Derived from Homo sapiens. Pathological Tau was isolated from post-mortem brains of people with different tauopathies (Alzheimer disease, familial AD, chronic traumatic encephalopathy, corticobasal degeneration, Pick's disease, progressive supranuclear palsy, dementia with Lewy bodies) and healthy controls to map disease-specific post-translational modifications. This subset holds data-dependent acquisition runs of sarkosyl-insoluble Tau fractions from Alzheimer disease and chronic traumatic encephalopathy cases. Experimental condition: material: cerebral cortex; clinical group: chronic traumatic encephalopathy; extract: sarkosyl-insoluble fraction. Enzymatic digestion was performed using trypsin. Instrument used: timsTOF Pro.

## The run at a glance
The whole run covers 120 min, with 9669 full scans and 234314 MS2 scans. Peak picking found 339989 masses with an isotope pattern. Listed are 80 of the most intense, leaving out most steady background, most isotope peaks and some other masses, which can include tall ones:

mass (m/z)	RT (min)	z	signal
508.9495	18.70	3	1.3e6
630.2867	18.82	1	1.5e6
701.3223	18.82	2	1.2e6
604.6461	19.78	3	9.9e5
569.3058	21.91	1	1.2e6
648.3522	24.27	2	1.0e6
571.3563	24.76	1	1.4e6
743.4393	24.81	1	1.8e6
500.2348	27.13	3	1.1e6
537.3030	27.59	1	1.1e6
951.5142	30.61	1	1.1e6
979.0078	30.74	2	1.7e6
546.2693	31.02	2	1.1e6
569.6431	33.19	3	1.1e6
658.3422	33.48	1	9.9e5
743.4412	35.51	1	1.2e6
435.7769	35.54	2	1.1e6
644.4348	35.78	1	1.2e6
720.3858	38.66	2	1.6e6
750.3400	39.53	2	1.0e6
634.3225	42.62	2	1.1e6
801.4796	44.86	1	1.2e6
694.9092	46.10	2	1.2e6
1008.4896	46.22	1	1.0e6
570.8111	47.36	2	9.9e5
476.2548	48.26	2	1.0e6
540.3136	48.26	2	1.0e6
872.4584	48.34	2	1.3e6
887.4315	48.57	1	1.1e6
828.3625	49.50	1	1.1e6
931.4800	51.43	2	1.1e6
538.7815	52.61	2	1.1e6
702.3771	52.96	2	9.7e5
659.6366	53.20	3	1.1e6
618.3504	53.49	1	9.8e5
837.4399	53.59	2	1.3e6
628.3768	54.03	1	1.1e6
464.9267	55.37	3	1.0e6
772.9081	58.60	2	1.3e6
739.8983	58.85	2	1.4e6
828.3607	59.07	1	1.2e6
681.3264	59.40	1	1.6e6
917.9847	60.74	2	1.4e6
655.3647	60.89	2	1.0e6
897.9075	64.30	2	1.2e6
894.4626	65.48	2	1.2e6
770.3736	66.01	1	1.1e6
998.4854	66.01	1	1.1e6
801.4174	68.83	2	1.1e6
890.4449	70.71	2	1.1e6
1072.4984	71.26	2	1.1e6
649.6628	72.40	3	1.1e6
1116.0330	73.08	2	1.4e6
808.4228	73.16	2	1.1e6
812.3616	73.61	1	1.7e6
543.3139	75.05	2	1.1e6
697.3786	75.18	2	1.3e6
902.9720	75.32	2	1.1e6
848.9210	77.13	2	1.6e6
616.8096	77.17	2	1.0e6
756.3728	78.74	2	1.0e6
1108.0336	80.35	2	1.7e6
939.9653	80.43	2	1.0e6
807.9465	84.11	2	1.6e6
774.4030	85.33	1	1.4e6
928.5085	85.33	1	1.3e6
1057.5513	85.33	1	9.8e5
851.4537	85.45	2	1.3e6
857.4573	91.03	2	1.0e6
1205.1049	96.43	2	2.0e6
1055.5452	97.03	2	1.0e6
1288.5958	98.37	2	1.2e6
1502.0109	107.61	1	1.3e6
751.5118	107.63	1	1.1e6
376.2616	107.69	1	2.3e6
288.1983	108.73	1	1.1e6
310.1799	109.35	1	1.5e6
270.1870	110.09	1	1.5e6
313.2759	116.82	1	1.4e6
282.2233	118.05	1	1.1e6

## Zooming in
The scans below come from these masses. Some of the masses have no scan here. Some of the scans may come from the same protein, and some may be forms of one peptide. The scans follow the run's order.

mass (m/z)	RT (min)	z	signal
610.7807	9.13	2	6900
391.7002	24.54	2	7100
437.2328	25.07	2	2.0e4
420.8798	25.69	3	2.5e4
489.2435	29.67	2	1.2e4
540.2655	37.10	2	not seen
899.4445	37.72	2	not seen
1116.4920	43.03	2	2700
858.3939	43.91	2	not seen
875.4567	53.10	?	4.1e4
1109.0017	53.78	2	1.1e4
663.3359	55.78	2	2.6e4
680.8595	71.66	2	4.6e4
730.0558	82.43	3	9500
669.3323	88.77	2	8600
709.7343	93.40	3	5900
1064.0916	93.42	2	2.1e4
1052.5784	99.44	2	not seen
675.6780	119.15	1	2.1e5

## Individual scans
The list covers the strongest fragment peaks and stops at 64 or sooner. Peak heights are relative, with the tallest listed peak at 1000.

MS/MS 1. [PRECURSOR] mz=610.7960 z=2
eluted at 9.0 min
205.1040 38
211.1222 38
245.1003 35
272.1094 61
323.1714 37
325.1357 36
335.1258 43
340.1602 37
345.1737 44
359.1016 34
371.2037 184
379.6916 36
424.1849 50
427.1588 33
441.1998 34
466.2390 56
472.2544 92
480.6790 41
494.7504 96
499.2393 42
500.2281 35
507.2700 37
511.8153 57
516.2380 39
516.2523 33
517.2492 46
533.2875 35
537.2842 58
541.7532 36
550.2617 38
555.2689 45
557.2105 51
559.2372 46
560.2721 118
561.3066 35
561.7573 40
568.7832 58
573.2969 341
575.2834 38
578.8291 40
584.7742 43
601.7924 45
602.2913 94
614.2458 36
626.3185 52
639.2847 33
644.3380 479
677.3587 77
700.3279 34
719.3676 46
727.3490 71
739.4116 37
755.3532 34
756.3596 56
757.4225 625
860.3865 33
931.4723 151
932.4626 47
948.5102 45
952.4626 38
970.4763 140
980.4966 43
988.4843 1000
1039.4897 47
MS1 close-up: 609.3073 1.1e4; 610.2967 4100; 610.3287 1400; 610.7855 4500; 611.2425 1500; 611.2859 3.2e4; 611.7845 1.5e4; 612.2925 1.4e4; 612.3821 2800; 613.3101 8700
Fragment assignments: 371.2037 y3 | 472.2544 y4 | 573.2969 y5 | 644.3380 y6 | 757.4225 y7 | 931.4723 y8 | 466.2390 y8 2+ | 988.4843 y9 | 494.7504 y9 2+ | 560.2721 y10 2+ | 626.3185 y6-H2O | 739.4116 y7-H2O | 970.4763 y9-H2O | 272.1094 b3-H2O | 559.2372 b5-H2O | 205.1040 a2 | 601.7924 precursor-H2O 2+ | 340.1602 internal-TTH
Leading candidate: TMGC[+71.0371]LATTHSK - almost certain, 99%
From: 4-aminobutyrate aminotransferase, mitochondrial (ABAT, P80404)

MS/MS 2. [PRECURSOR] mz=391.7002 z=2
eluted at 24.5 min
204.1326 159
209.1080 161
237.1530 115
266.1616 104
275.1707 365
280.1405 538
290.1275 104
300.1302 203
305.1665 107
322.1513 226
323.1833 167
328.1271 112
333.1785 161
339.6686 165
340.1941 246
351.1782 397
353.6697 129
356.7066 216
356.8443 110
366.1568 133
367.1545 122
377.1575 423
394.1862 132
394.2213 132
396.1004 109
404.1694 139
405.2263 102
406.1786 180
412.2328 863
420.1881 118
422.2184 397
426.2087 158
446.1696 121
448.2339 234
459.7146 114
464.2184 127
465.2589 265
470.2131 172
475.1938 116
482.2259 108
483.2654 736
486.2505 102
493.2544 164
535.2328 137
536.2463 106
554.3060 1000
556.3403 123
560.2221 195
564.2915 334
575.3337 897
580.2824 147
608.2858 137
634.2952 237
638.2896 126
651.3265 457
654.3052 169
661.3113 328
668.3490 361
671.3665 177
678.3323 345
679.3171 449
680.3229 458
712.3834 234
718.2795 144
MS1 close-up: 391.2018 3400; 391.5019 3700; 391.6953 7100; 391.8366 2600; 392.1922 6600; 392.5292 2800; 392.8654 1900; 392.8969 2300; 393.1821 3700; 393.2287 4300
Fragment assignments: 204.1326 y2 | 275.1707 y3 | 412.2328 y4 | 483.2654 y5 | 554.3060 y6 | 668.3490 y7 | 300.1302 b3 | 394.2213 y4-H2O | 651.3265 y7-NH3 | 280.1405 internal-AAH | 351.1782 internal-AAHA | 394.1862 internal-NAAH
Leading candidate: NNAAHAGK - almost certain, 99%
From: 4-aminobutyrate aminotransferase, mitochondrial (ABAT, P80404)

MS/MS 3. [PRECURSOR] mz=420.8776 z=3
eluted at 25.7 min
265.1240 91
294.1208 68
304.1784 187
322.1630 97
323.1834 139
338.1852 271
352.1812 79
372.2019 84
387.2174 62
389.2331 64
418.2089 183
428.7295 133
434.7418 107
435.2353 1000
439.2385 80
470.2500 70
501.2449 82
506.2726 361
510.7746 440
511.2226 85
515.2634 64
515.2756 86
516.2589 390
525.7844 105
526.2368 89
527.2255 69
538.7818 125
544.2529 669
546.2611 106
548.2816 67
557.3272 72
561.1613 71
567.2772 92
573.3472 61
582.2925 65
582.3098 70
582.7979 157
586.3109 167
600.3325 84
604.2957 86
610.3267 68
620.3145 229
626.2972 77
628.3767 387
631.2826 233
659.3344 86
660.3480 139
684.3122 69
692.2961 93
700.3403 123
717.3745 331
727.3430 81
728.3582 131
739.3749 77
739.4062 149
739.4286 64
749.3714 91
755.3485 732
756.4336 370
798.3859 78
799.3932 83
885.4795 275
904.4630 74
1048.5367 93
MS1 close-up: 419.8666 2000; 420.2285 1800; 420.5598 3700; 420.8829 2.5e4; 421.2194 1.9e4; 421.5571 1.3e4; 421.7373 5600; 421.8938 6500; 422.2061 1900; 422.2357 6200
Fragment assignments: 338.1852 y2 | 435.2353 y3 | 506.2726 y4 | 620.3145 y5 | 717.3745 y6 | 510.7746 y8 2+ | 544.2529 b4 | 755.3485 b6 | 418.2089 y3-NH3 | 700.3403 y6-NH3 | 428.7295 y7-NH3 2+ | 526.2368 b4-H2O | 527.2255 b4-NH3 | 516.2589 a4 | 304.1784 internal-FR | 515.2756 internal-FRPN
Leading candidate: [-18.0106]-EEFRPNAPYR - more likely than not, 75%
From: 4-aminobutyrate aminotransferase, mitochondrial (ABAT, P80404), if the peptide is right

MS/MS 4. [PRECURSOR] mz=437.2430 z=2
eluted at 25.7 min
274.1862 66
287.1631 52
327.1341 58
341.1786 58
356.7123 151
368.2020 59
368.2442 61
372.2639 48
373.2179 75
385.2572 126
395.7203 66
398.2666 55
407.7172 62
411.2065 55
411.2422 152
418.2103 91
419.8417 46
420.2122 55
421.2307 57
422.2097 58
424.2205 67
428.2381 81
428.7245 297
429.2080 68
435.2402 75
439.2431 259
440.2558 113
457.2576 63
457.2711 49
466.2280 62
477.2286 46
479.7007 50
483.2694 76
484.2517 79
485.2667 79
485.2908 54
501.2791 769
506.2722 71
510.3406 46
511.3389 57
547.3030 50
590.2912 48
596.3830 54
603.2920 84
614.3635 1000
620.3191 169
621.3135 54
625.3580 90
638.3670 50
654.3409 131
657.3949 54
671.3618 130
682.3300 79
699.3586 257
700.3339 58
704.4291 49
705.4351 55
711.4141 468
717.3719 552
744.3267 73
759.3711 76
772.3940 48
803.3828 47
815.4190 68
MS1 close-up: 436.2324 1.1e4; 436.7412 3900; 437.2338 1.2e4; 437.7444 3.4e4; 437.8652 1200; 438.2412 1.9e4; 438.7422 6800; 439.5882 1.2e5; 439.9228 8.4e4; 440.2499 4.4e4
Fragment assignments: 435.2402 y3 | 506.2722 y4 | 620.3191 y5 | 717.3719 y6 | 368.2020 b3 | 439.2431 b4 | 699.3586 b6 | 418.2103 y3-NH3 | 603.2920 y5-NH3 | 700.3339 y6-NH3 | 421.2307 b4-H2O | 422.2097 b4-NH3 | 682.3300 b6-NH3 | 341.1786 b6-H2O 2+ | 671.3618 a6 | 428.2381 precursor-H2O 2+ | 428.7245 precursor-NH3 2+
Leading candidate: RPNAPYR - almost certain, 99%
From: 4-aminobutyrate aminotransferase, mitochondrial (ABAT, P80404)

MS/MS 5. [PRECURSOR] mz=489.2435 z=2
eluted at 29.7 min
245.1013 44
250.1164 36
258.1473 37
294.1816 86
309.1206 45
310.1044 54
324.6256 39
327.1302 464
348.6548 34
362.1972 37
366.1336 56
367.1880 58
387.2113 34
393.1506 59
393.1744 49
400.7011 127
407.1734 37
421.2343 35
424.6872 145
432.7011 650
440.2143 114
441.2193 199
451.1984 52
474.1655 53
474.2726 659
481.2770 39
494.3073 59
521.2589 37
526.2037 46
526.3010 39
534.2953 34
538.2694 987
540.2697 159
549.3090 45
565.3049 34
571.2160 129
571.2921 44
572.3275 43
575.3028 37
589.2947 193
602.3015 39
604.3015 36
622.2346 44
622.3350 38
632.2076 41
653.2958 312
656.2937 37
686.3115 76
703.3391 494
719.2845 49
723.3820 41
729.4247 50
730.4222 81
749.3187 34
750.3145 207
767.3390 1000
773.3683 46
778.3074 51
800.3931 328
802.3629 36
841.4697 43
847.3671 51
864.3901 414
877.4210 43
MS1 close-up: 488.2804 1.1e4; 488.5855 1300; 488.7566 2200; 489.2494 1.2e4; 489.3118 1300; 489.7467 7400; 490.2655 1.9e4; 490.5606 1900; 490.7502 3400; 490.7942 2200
Fragment assignments: 294.1816 y2 | 441.2193 y3 | 538.2694 y4 | 653.2958 y5 | 767.3390 y6 | 864.3901 y7 | 432.7011 y7 2+ | 440.2143 b4 | 474.2726 y4-CH4SO | 589.2947 y5-CH4SO | 703.3391 y6-CH4SO | 750.3145 y6-NH3 | 800.3931 y7-CH4SO | 847.3671 y7-NH3 | 400.7011 y7-CH4SO 2+ | 327.1302 internal-PND | 474.1655 internal-NDPM[+15.9949] | 571.2160 internal-PNDPM[+15.9949]
Leading candidate: LPNDPM[+15.9949]FK - almost certain, 98%
From: Citrate synthase, mitochondrial (CS, O75390)

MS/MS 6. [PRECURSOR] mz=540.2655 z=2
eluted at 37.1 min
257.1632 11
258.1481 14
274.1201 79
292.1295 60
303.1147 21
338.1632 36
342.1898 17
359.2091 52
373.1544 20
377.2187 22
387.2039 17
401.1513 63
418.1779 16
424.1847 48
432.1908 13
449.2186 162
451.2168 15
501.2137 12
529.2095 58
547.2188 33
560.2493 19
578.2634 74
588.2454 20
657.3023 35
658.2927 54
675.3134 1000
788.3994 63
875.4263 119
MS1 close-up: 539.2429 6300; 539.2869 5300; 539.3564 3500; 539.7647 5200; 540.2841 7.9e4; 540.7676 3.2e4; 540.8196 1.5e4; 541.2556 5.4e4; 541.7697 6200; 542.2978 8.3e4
Fragment assignments: 449.2186 y3 | 578.2634 y4 | 675.3134 y5 | 338.1632 y5 2+ | 788.3994 y6 | 875.4263 y7 | 292.1295 b3 | 257.1632 y2-H2O | 258.1481 y2-NH3 | 432.1908 y3-NH3 | 560.2493 y4-H2O | 657.3023 y5-H2O | 658.2927 y5-NH3 | 274.1201 b3-H2O | 387.2039 b4-H2O | 303.1147 internal-C[+71.0371]Q | 401.1513 internal-PEC[+71.0371] | 529.2095 internal-PEC[+71.0371]Q
Leading candidate: GFSIPEC[+71.0371]QK - almost certain, 99%
From: Citrate synthase, mitochondrial (CS, O75390)

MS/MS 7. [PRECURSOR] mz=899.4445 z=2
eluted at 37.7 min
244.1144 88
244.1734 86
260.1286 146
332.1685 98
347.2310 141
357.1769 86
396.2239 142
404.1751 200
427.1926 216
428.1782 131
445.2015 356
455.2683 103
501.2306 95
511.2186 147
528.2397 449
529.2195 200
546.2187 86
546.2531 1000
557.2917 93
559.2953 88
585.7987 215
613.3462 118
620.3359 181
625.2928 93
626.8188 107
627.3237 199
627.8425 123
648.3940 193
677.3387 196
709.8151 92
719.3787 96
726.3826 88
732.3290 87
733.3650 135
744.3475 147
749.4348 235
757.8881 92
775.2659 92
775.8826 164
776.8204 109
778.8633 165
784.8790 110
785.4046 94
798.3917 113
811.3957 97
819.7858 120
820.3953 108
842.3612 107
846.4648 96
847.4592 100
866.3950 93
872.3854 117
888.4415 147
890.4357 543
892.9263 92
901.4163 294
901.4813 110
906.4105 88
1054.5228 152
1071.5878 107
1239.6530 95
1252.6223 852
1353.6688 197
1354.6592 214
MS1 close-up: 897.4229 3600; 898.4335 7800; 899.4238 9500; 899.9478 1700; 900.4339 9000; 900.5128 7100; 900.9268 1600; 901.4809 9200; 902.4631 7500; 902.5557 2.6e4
Fragment assignments: 347.2310 y3 | 648.3940 y6 | 749.4348 y7 | 1054.5228 y9 | 1252.6223 y11 | 626.8188 y11 2+ | 1353.6688 y12 | 677.3387 y12 2+ | 784.8790 y14 2+ | 445.2015 b5 | 546.2531 b6 | 744.3475 b8 | 775.8826 y14-H2O 2+ | 427.1926 b5-H2O | 428.1782 b5-NH3 | 528.2397 b6-H2O | 529.2195 b6-NH3 | 625.2928 b7-H2O | 890.4357 precursor-H2O 2+ | 404.1751 internal-SSQT
Leading candidate: AASSQTPTMC[+71.0371]TTTVTVK - highly likely, 90%
From: Desmocollin-1 (DSC1, Q08554), a common contaminant

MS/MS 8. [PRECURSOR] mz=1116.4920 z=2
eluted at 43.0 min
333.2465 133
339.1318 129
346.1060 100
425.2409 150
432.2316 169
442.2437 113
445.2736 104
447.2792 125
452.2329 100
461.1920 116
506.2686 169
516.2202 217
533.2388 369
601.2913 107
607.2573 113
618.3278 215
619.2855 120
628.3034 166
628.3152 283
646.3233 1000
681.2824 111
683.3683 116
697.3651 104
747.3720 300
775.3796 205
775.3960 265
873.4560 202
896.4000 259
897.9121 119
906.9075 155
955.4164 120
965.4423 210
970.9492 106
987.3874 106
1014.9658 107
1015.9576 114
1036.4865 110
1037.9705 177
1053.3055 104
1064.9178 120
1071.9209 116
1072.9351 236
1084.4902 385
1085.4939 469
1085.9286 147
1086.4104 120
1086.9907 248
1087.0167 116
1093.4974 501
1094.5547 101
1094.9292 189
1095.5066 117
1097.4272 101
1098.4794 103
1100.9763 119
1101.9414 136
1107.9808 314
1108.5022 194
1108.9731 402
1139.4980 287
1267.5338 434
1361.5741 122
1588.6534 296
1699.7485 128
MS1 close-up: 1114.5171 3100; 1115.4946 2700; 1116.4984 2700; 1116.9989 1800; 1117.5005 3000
Fragment assignments: 445.2736 y4 | 775.3960 y7 | 1036.4865 y9 | 1093.4974 y10 | 1267.5338 y11 | 1699.7485 y15 | 970.9492 y17 2+ | 533.2388 b5 | 646.3233 b6 | 747.3720 b7 | 965.4423 b9 | 1139.4980 b10 | 897.9121 y16-H2O 2+ | 516.2202 b5-NH3 | 628.3152 b6-H2O | 618.3278 a6 | 1084.4902 precursor-CH4SO 2+ | 1107.9808 precursor-NH3 2+
Leading candidate: GM[+15.9949]SQLITM[+15.9949]AC[+71.0371]GSC[+71.0371]SNENALK - almost certain, 99%
From: 4-aminobutyrate aminotransferase, mitochondrial (ABAT, P80404)

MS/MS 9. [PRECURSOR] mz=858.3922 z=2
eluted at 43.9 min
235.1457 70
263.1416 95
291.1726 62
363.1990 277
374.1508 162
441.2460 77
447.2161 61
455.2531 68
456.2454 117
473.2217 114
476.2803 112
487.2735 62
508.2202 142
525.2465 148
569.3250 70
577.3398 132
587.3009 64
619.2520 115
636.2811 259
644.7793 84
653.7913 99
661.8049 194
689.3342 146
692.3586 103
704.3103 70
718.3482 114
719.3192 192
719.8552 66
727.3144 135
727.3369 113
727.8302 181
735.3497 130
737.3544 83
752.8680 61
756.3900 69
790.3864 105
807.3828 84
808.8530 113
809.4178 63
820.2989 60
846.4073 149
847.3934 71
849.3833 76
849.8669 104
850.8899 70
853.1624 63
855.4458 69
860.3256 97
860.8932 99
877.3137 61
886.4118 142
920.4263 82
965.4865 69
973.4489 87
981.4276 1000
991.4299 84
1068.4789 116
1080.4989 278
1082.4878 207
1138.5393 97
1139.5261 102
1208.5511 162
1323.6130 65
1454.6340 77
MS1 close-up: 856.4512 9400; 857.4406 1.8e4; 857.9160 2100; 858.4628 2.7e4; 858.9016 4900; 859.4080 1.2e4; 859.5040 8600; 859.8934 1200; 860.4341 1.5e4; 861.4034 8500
Fragment assignments: 363.1990 y3 | 476.2803 y4 | 577.3398 y5 | 692.3586 y6 | 807.3828 y7 | 981.4276 y8 | 1080.4989 y9 | 1208.5511 y10 | 661.8049 y11 2+ | 727.3144 y12 2+ | 808.8530 y13 2+ | 263.1416 b2 | 508.2202 b4 | 636.2811 b5 | 735.3497 b6 | 1454.6340 b12 | 619.2520 b5-NH3 | 235.1457 a2 | 849.3833 precursor-H2O 2+ | 849.8669 precursor-NH3 2+ | 374.1508 internal-MNQ
Leading candidate: VYMNQVC[+71.0371]DDTITSR - almost certain, 99%
From: Armadillo repeat-containing X-linked protein 3 (ARMCX3, Q9UH62)

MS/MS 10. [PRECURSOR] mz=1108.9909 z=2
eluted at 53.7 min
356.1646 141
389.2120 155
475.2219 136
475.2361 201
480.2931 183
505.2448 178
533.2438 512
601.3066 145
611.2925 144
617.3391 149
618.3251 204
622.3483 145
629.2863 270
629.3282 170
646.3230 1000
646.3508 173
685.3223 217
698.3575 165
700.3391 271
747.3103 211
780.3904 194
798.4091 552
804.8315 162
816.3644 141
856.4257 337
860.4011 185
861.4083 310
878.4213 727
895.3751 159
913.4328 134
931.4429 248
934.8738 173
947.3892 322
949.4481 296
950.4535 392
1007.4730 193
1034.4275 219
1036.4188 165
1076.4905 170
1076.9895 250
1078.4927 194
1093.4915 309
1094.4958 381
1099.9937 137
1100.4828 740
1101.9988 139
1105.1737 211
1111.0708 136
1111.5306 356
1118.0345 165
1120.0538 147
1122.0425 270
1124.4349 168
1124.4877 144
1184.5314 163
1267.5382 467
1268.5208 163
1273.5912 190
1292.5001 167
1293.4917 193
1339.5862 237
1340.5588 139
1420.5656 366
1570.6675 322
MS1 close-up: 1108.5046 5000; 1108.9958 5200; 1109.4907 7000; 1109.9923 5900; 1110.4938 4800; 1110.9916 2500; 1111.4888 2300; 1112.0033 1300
Fragment assignments: no assignments
Leading candidate: unassigned

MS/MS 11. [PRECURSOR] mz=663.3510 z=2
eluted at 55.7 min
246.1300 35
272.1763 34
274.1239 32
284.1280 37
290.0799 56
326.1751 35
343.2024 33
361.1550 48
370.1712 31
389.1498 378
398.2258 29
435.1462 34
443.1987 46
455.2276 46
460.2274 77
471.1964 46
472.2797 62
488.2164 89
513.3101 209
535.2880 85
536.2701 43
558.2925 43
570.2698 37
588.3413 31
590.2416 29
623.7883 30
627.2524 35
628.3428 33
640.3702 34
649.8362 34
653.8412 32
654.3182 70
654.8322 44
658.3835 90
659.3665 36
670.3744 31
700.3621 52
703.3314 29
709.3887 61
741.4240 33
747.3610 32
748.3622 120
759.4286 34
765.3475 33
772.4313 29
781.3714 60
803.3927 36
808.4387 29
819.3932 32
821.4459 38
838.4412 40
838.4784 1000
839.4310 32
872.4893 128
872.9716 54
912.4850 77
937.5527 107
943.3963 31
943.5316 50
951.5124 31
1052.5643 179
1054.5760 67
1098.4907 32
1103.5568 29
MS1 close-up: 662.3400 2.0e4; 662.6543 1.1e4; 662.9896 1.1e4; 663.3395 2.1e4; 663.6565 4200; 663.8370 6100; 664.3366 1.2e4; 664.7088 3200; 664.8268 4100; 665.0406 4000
Fragment assignments: 272.1763 y2 | 513.3101 y4 | 628.3428 y5 | 741.4240 y6 | 838.4784 y7 | 937.5527 y8 | 1052.5643 y9 | 274.1239 b2 | 389.1498 b3 | 488.2164 b4 | 821.4459 y7-NH3 | 246.1300 a2 | 361.1550 a3 | 654.8322 precursor-NH3 2+ | 290.0799 internal-C[+71.0371]D
Leading candidate: VC[+71.0371]DVPLDQLPR - almost certain, 99%
From: Bisphosphoglycerate mutase (BPGM, P07738)

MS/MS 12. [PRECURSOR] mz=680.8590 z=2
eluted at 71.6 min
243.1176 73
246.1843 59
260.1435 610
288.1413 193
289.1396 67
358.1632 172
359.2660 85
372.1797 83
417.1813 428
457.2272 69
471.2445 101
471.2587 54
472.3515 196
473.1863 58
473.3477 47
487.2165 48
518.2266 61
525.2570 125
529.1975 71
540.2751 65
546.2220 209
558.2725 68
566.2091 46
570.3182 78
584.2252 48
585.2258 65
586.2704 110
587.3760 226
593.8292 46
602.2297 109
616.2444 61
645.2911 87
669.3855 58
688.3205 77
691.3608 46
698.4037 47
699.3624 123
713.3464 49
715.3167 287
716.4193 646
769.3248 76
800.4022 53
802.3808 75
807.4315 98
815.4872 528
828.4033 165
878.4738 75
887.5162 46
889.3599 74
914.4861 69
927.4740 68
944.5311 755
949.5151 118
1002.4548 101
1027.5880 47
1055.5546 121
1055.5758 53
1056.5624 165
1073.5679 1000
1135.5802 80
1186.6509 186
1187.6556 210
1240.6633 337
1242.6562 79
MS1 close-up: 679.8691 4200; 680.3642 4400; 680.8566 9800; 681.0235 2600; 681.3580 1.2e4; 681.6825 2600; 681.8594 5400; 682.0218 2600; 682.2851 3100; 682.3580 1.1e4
Fragment assignments: 246.1843 y2 | 359.2660 y3 | 472.3515 y4 | 587.3760 y5 | 716.4193 y6 | 815.4872 y7 | 944.5311 y8 | 1073.5679 y9 | 1186.6509 y10 | 593.8292 y10 2+ | 288.1413 b2 | 417.1813 b3 | 546.2220 b4 | 645.2911 b5 | 889.3599 b7 | 1002.4548 b8 | 698.4037 y6-H2O | 1055.5546 y9-H2O | 260.1435 a2 | 518.2266 a4 | 358.1632 internal-EEV | 372.1797 internal-LEE | 457.2272 internal-VEDL | 471.2445 internal-LEEV | 473.1863 internal-EVED | 1187.6556 y10 iso1
Leading candidate: C[+71.0371]LEEVEDLIVK - almost certain, 99%
From: 4-aminobutyrate aminotransferase, mitochondrial (ABAT, P80404)

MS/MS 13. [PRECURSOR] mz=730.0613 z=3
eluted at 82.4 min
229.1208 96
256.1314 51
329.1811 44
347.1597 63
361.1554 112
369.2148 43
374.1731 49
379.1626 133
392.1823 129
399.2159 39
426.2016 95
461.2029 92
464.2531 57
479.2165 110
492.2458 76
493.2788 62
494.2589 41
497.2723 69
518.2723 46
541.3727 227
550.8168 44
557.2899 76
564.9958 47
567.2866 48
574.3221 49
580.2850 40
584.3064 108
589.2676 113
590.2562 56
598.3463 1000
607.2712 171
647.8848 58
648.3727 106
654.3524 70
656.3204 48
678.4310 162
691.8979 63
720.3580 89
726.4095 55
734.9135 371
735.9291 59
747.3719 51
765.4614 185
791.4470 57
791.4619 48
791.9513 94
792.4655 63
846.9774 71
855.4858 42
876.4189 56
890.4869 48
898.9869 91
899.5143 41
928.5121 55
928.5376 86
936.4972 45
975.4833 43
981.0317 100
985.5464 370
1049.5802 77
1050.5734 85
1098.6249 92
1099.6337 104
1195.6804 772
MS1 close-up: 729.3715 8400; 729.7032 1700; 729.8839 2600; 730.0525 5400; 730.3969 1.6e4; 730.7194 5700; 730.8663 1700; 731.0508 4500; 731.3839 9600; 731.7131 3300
Fragment assignments: 541.3727 y5 | 678.4310 y6 | 765.4614 y7 | 928.5376 y8 | 985.5464 y9 | 493.2788 y9 2+ | 1098.6249 y10 | 1195.6804 y11 | 598.3463 y11 2+ | 647.8848 y12 2+ | 734.9135 y14 2+ | 791.4470 y15 2+ | 855.4858 y16 2+ | 898.9869 y17 2+ | 229.1208 b2 | 392.1823 b3 | 479.2165 b4 | 607.2712 b5 | 720.3580 b6 | 726.4095 y14-NH3 2+ | 846.9774 y16-NH3 2+ | 890.4869 y17-NH3 2+ | 374.1731 b3-H2O | 461.2029 b4-H2O | 589.2676 b5-H2O | 590.2562 b5-NH3 | 876.4189 b8-H2O | 975.4833 b9-H2O | 329.1811 internal-SQI | 379.1626 internal-YSQ | 492.2458 internal-LYSQ | 791.9513 y15 2+ iso1 | 1099.6337 y10 iso1
Leading candidate: DLYSQISSVPIGYSHPALLK - almost certain, 99%
From: 4-aminobutyrate aminotransferase, mitochondrial (ABAT, P80404)

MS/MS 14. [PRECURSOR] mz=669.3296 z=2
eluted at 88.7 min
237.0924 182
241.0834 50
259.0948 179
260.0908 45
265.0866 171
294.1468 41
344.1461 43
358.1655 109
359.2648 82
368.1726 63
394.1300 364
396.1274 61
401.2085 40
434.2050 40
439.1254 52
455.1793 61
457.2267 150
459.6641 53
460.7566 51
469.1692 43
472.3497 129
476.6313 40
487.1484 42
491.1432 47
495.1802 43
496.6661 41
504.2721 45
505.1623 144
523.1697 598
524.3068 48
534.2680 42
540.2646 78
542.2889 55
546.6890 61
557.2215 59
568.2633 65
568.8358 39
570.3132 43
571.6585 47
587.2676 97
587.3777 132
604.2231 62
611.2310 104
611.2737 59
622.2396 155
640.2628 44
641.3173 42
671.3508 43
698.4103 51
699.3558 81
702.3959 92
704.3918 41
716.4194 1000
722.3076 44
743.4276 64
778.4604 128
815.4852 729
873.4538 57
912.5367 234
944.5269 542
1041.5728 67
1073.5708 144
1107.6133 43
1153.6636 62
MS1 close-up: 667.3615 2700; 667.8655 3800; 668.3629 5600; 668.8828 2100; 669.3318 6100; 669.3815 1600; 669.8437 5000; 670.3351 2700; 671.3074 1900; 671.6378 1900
Compared with scan 12, this peptide measures about 23.06 Da lighter. The peaks in common include scan 12's y3, y4, y5, y6, y7, y8 and y9. Moved by the same mass: scan 12's b2 to 265.0866, b3 to 394.1300, b4 to 523.1697, b5 to 622.2396.
Fragment assignments: 359.2648 y3 | 472.3497 y4 | 587.3777 y5 | 716.4194 y6 | 815.4852 y7 | 944.5269 y8 | 1073.5708 y9 | 265.0866 b2 | 394.1300 b3 | 523.1697 b4 | 622.2396 b5 | 698.4103 y6-H2O | 505.1623 b4-H2O | 604.2231 b5-H2O | 237.0924 a2 | 241.0834 internal-EE-H2O | 259.0948 internal-EE | 344.1461 internal-VED | 457.2267 internal-VEDL
Leading candidate: C[+47.9847]LEEVEDLIVK - highly likely, 85%
From: 4-aminobutyrate aminotransferase, mitochondrial (ABAT, P80404)

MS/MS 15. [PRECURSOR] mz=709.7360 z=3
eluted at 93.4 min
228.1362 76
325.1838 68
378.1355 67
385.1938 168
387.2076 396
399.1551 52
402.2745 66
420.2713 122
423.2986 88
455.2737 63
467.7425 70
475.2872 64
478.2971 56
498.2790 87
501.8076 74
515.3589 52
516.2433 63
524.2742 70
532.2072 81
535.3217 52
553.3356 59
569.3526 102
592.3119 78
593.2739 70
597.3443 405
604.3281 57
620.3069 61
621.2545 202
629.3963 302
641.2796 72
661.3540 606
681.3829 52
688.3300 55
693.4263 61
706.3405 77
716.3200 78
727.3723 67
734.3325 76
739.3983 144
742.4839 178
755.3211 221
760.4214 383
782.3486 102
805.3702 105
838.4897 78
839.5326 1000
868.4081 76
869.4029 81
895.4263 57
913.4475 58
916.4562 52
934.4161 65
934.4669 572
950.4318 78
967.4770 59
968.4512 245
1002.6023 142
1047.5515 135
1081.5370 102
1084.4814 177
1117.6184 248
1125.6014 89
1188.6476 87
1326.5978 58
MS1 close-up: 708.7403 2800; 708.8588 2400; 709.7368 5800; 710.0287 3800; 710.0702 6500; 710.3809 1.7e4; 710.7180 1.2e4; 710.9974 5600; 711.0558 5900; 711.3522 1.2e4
Fragment assignments: 402.2745 y4 | 515.3589 y5 | 629.3963 y6 | 742.4839 y7 | 839.5326 y8 | 420.2713 y8 2+ | 1002.6023 y9 | 501.8076 y9 2+ | 1117.6184 y10 | 1188.6476 y11 | 387.2076 b3 | 597.3443 b5 | 838.4897 b7 | 1125.6014 b10 | 569.3526 a5 | 385.1938 internal-LC[+71.0371]P | 498.2790 internal-LC[+71.0371]PI | 553.3356 internal-PIIQT
Leading candidate: VLC[+71.0371]PIIQTADYPINLAAIK - almost certain, 99%
From: CLIP-associating protein 2 (CLASP2, O75122) (or a close relative)
Likely interfering peptide: SVTQGFSFNILC[+71.0371]VGETGIGK, 3+, precursor 710.03. Ions: 475.2872 y5 | 604.3281 y6 | 620.3069 b6 | 661.3540 y7 | 760.4214 y8 | 934.4669 y9 | 968.4512 b9 | 1047.5515 y10 | 1081.5370 b10

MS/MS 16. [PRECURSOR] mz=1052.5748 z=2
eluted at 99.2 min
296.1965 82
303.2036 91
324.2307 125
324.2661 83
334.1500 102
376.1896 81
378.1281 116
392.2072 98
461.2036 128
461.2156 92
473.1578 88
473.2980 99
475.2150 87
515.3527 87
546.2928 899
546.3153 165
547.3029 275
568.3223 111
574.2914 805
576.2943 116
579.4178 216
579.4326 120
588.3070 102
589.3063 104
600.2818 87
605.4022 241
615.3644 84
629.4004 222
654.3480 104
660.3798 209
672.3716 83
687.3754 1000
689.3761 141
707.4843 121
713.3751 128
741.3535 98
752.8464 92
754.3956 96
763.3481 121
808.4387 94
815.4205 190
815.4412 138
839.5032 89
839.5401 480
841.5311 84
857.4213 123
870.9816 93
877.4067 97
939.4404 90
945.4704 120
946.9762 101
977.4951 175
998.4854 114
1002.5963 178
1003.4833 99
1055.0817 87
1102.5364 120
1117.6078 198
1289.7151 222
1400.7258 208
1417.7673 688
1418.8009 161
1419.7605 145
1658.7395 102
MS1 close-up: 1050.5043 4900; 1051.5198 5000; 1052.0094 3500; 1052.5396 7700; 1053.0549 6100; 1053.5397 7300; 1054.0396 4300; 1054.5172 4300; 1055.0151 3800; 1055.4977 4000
Relative to scan 15, this peptide measures about 23.05 Da lighter. The peaks in common include scan 15's y5, y6, y8, y9 and y10. Moved by the same mass: that scan's b5 to 574.2914, b7 to 815.4412, b10 to 1102.5364.
Fragment assignments: 515.3527 y5 | 629.4004 y6 | 839.5401 y8 | 1002.5963 y9 | 1117.6078 y10 | 1289.7151 y12 | 1417.7673 y13 | 870.9816 y16 2+ | 461.2036 b4 | 574.2914 b5 | 687.3754 b6 | 815.4412 b7 | 1102.5364 b10 | 1400.7258 y13-NH3 | 546.2928 a5 | 324.2307 internal-PII
Leading candidate: VLC[+47.9847]PIIQTADYPINLAAIK - highly likely, 85%
From: CLIP-associating protein 2 (CLASP2, O75122) (or a close relative)

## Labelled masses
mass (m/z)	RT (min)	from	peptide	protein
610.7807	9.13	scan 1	TMGC[+71.0371]LATTHSK	ABAT
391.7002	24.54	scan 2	NNAAHAGK	ABAT
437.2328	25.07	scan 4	RPNAPYR	ABAT
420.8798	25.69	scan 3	[-18.0106]-EEFRPNAPYR (uncertain)	ABAT, if the peptide is right
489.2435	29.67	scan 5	LPNDPM[+15.9949]FK	CS
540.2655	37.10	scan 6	GFSIPEC[+71.0371]QK	CS
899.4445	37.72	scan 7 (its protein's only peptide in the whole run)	AASSQTPTMC[+71.0371]TTTVTVK	DSC1, a contaminant (rests on one peptide)
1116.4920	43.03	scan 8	GM[+15.9949]SQLITM[+15.9949]AC[+71.0371]GSC[+71.0371]SNENALK	ABAT
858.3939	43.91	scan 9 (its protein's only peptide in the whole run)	VYMNQVC[+71.0371]DDTITSR	ARMCX3 (rests on one peptide)
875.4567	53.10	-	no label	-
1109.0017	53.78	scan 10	no label	-
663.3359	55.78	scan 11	VC[+71.0371]DVPLDQLPR	BPGM
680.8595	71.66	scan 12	C[+71.0371]LEEVEDLIVK	ABAT
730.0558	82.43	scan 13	DLYSQISSVPIGYSHPALLK	ABAT
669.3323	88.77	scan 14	C[+47.9847]LEEVEDLIVK	ABAT
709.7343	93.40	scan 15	VLC[+71.0371]PIIQTADYPINLAAIK	CLASP2 (or a close relative)
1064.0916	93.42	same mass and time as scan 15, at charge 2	VLC[+71.0371]PIIQTADYPINLAAIK	CLASP2 (or a close relative)
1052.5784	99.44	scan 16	VLC[+47.9847]PIIQTADYPINLAAIK	CLASP2 (or a close relative)
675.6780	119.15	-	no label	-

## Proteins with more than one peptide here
- Scans 1, 2, 4, 8, 12, 13 and 14: 6 peptides of 4-aminobutyrate aminotransferase, mitochondrial (ABAT, P80404). These scans cover residues 95-114, 154-173, 221-231, 269-279, 371-377 and 406-413 of its 500 residues. Scan 3 may belong here too.
- Scans 5 and 6: 2 peptides of Citrate synthase, mitochondrial (CS, O75390). These scans cover residues 95-103 and 368-375 of its 466 residues.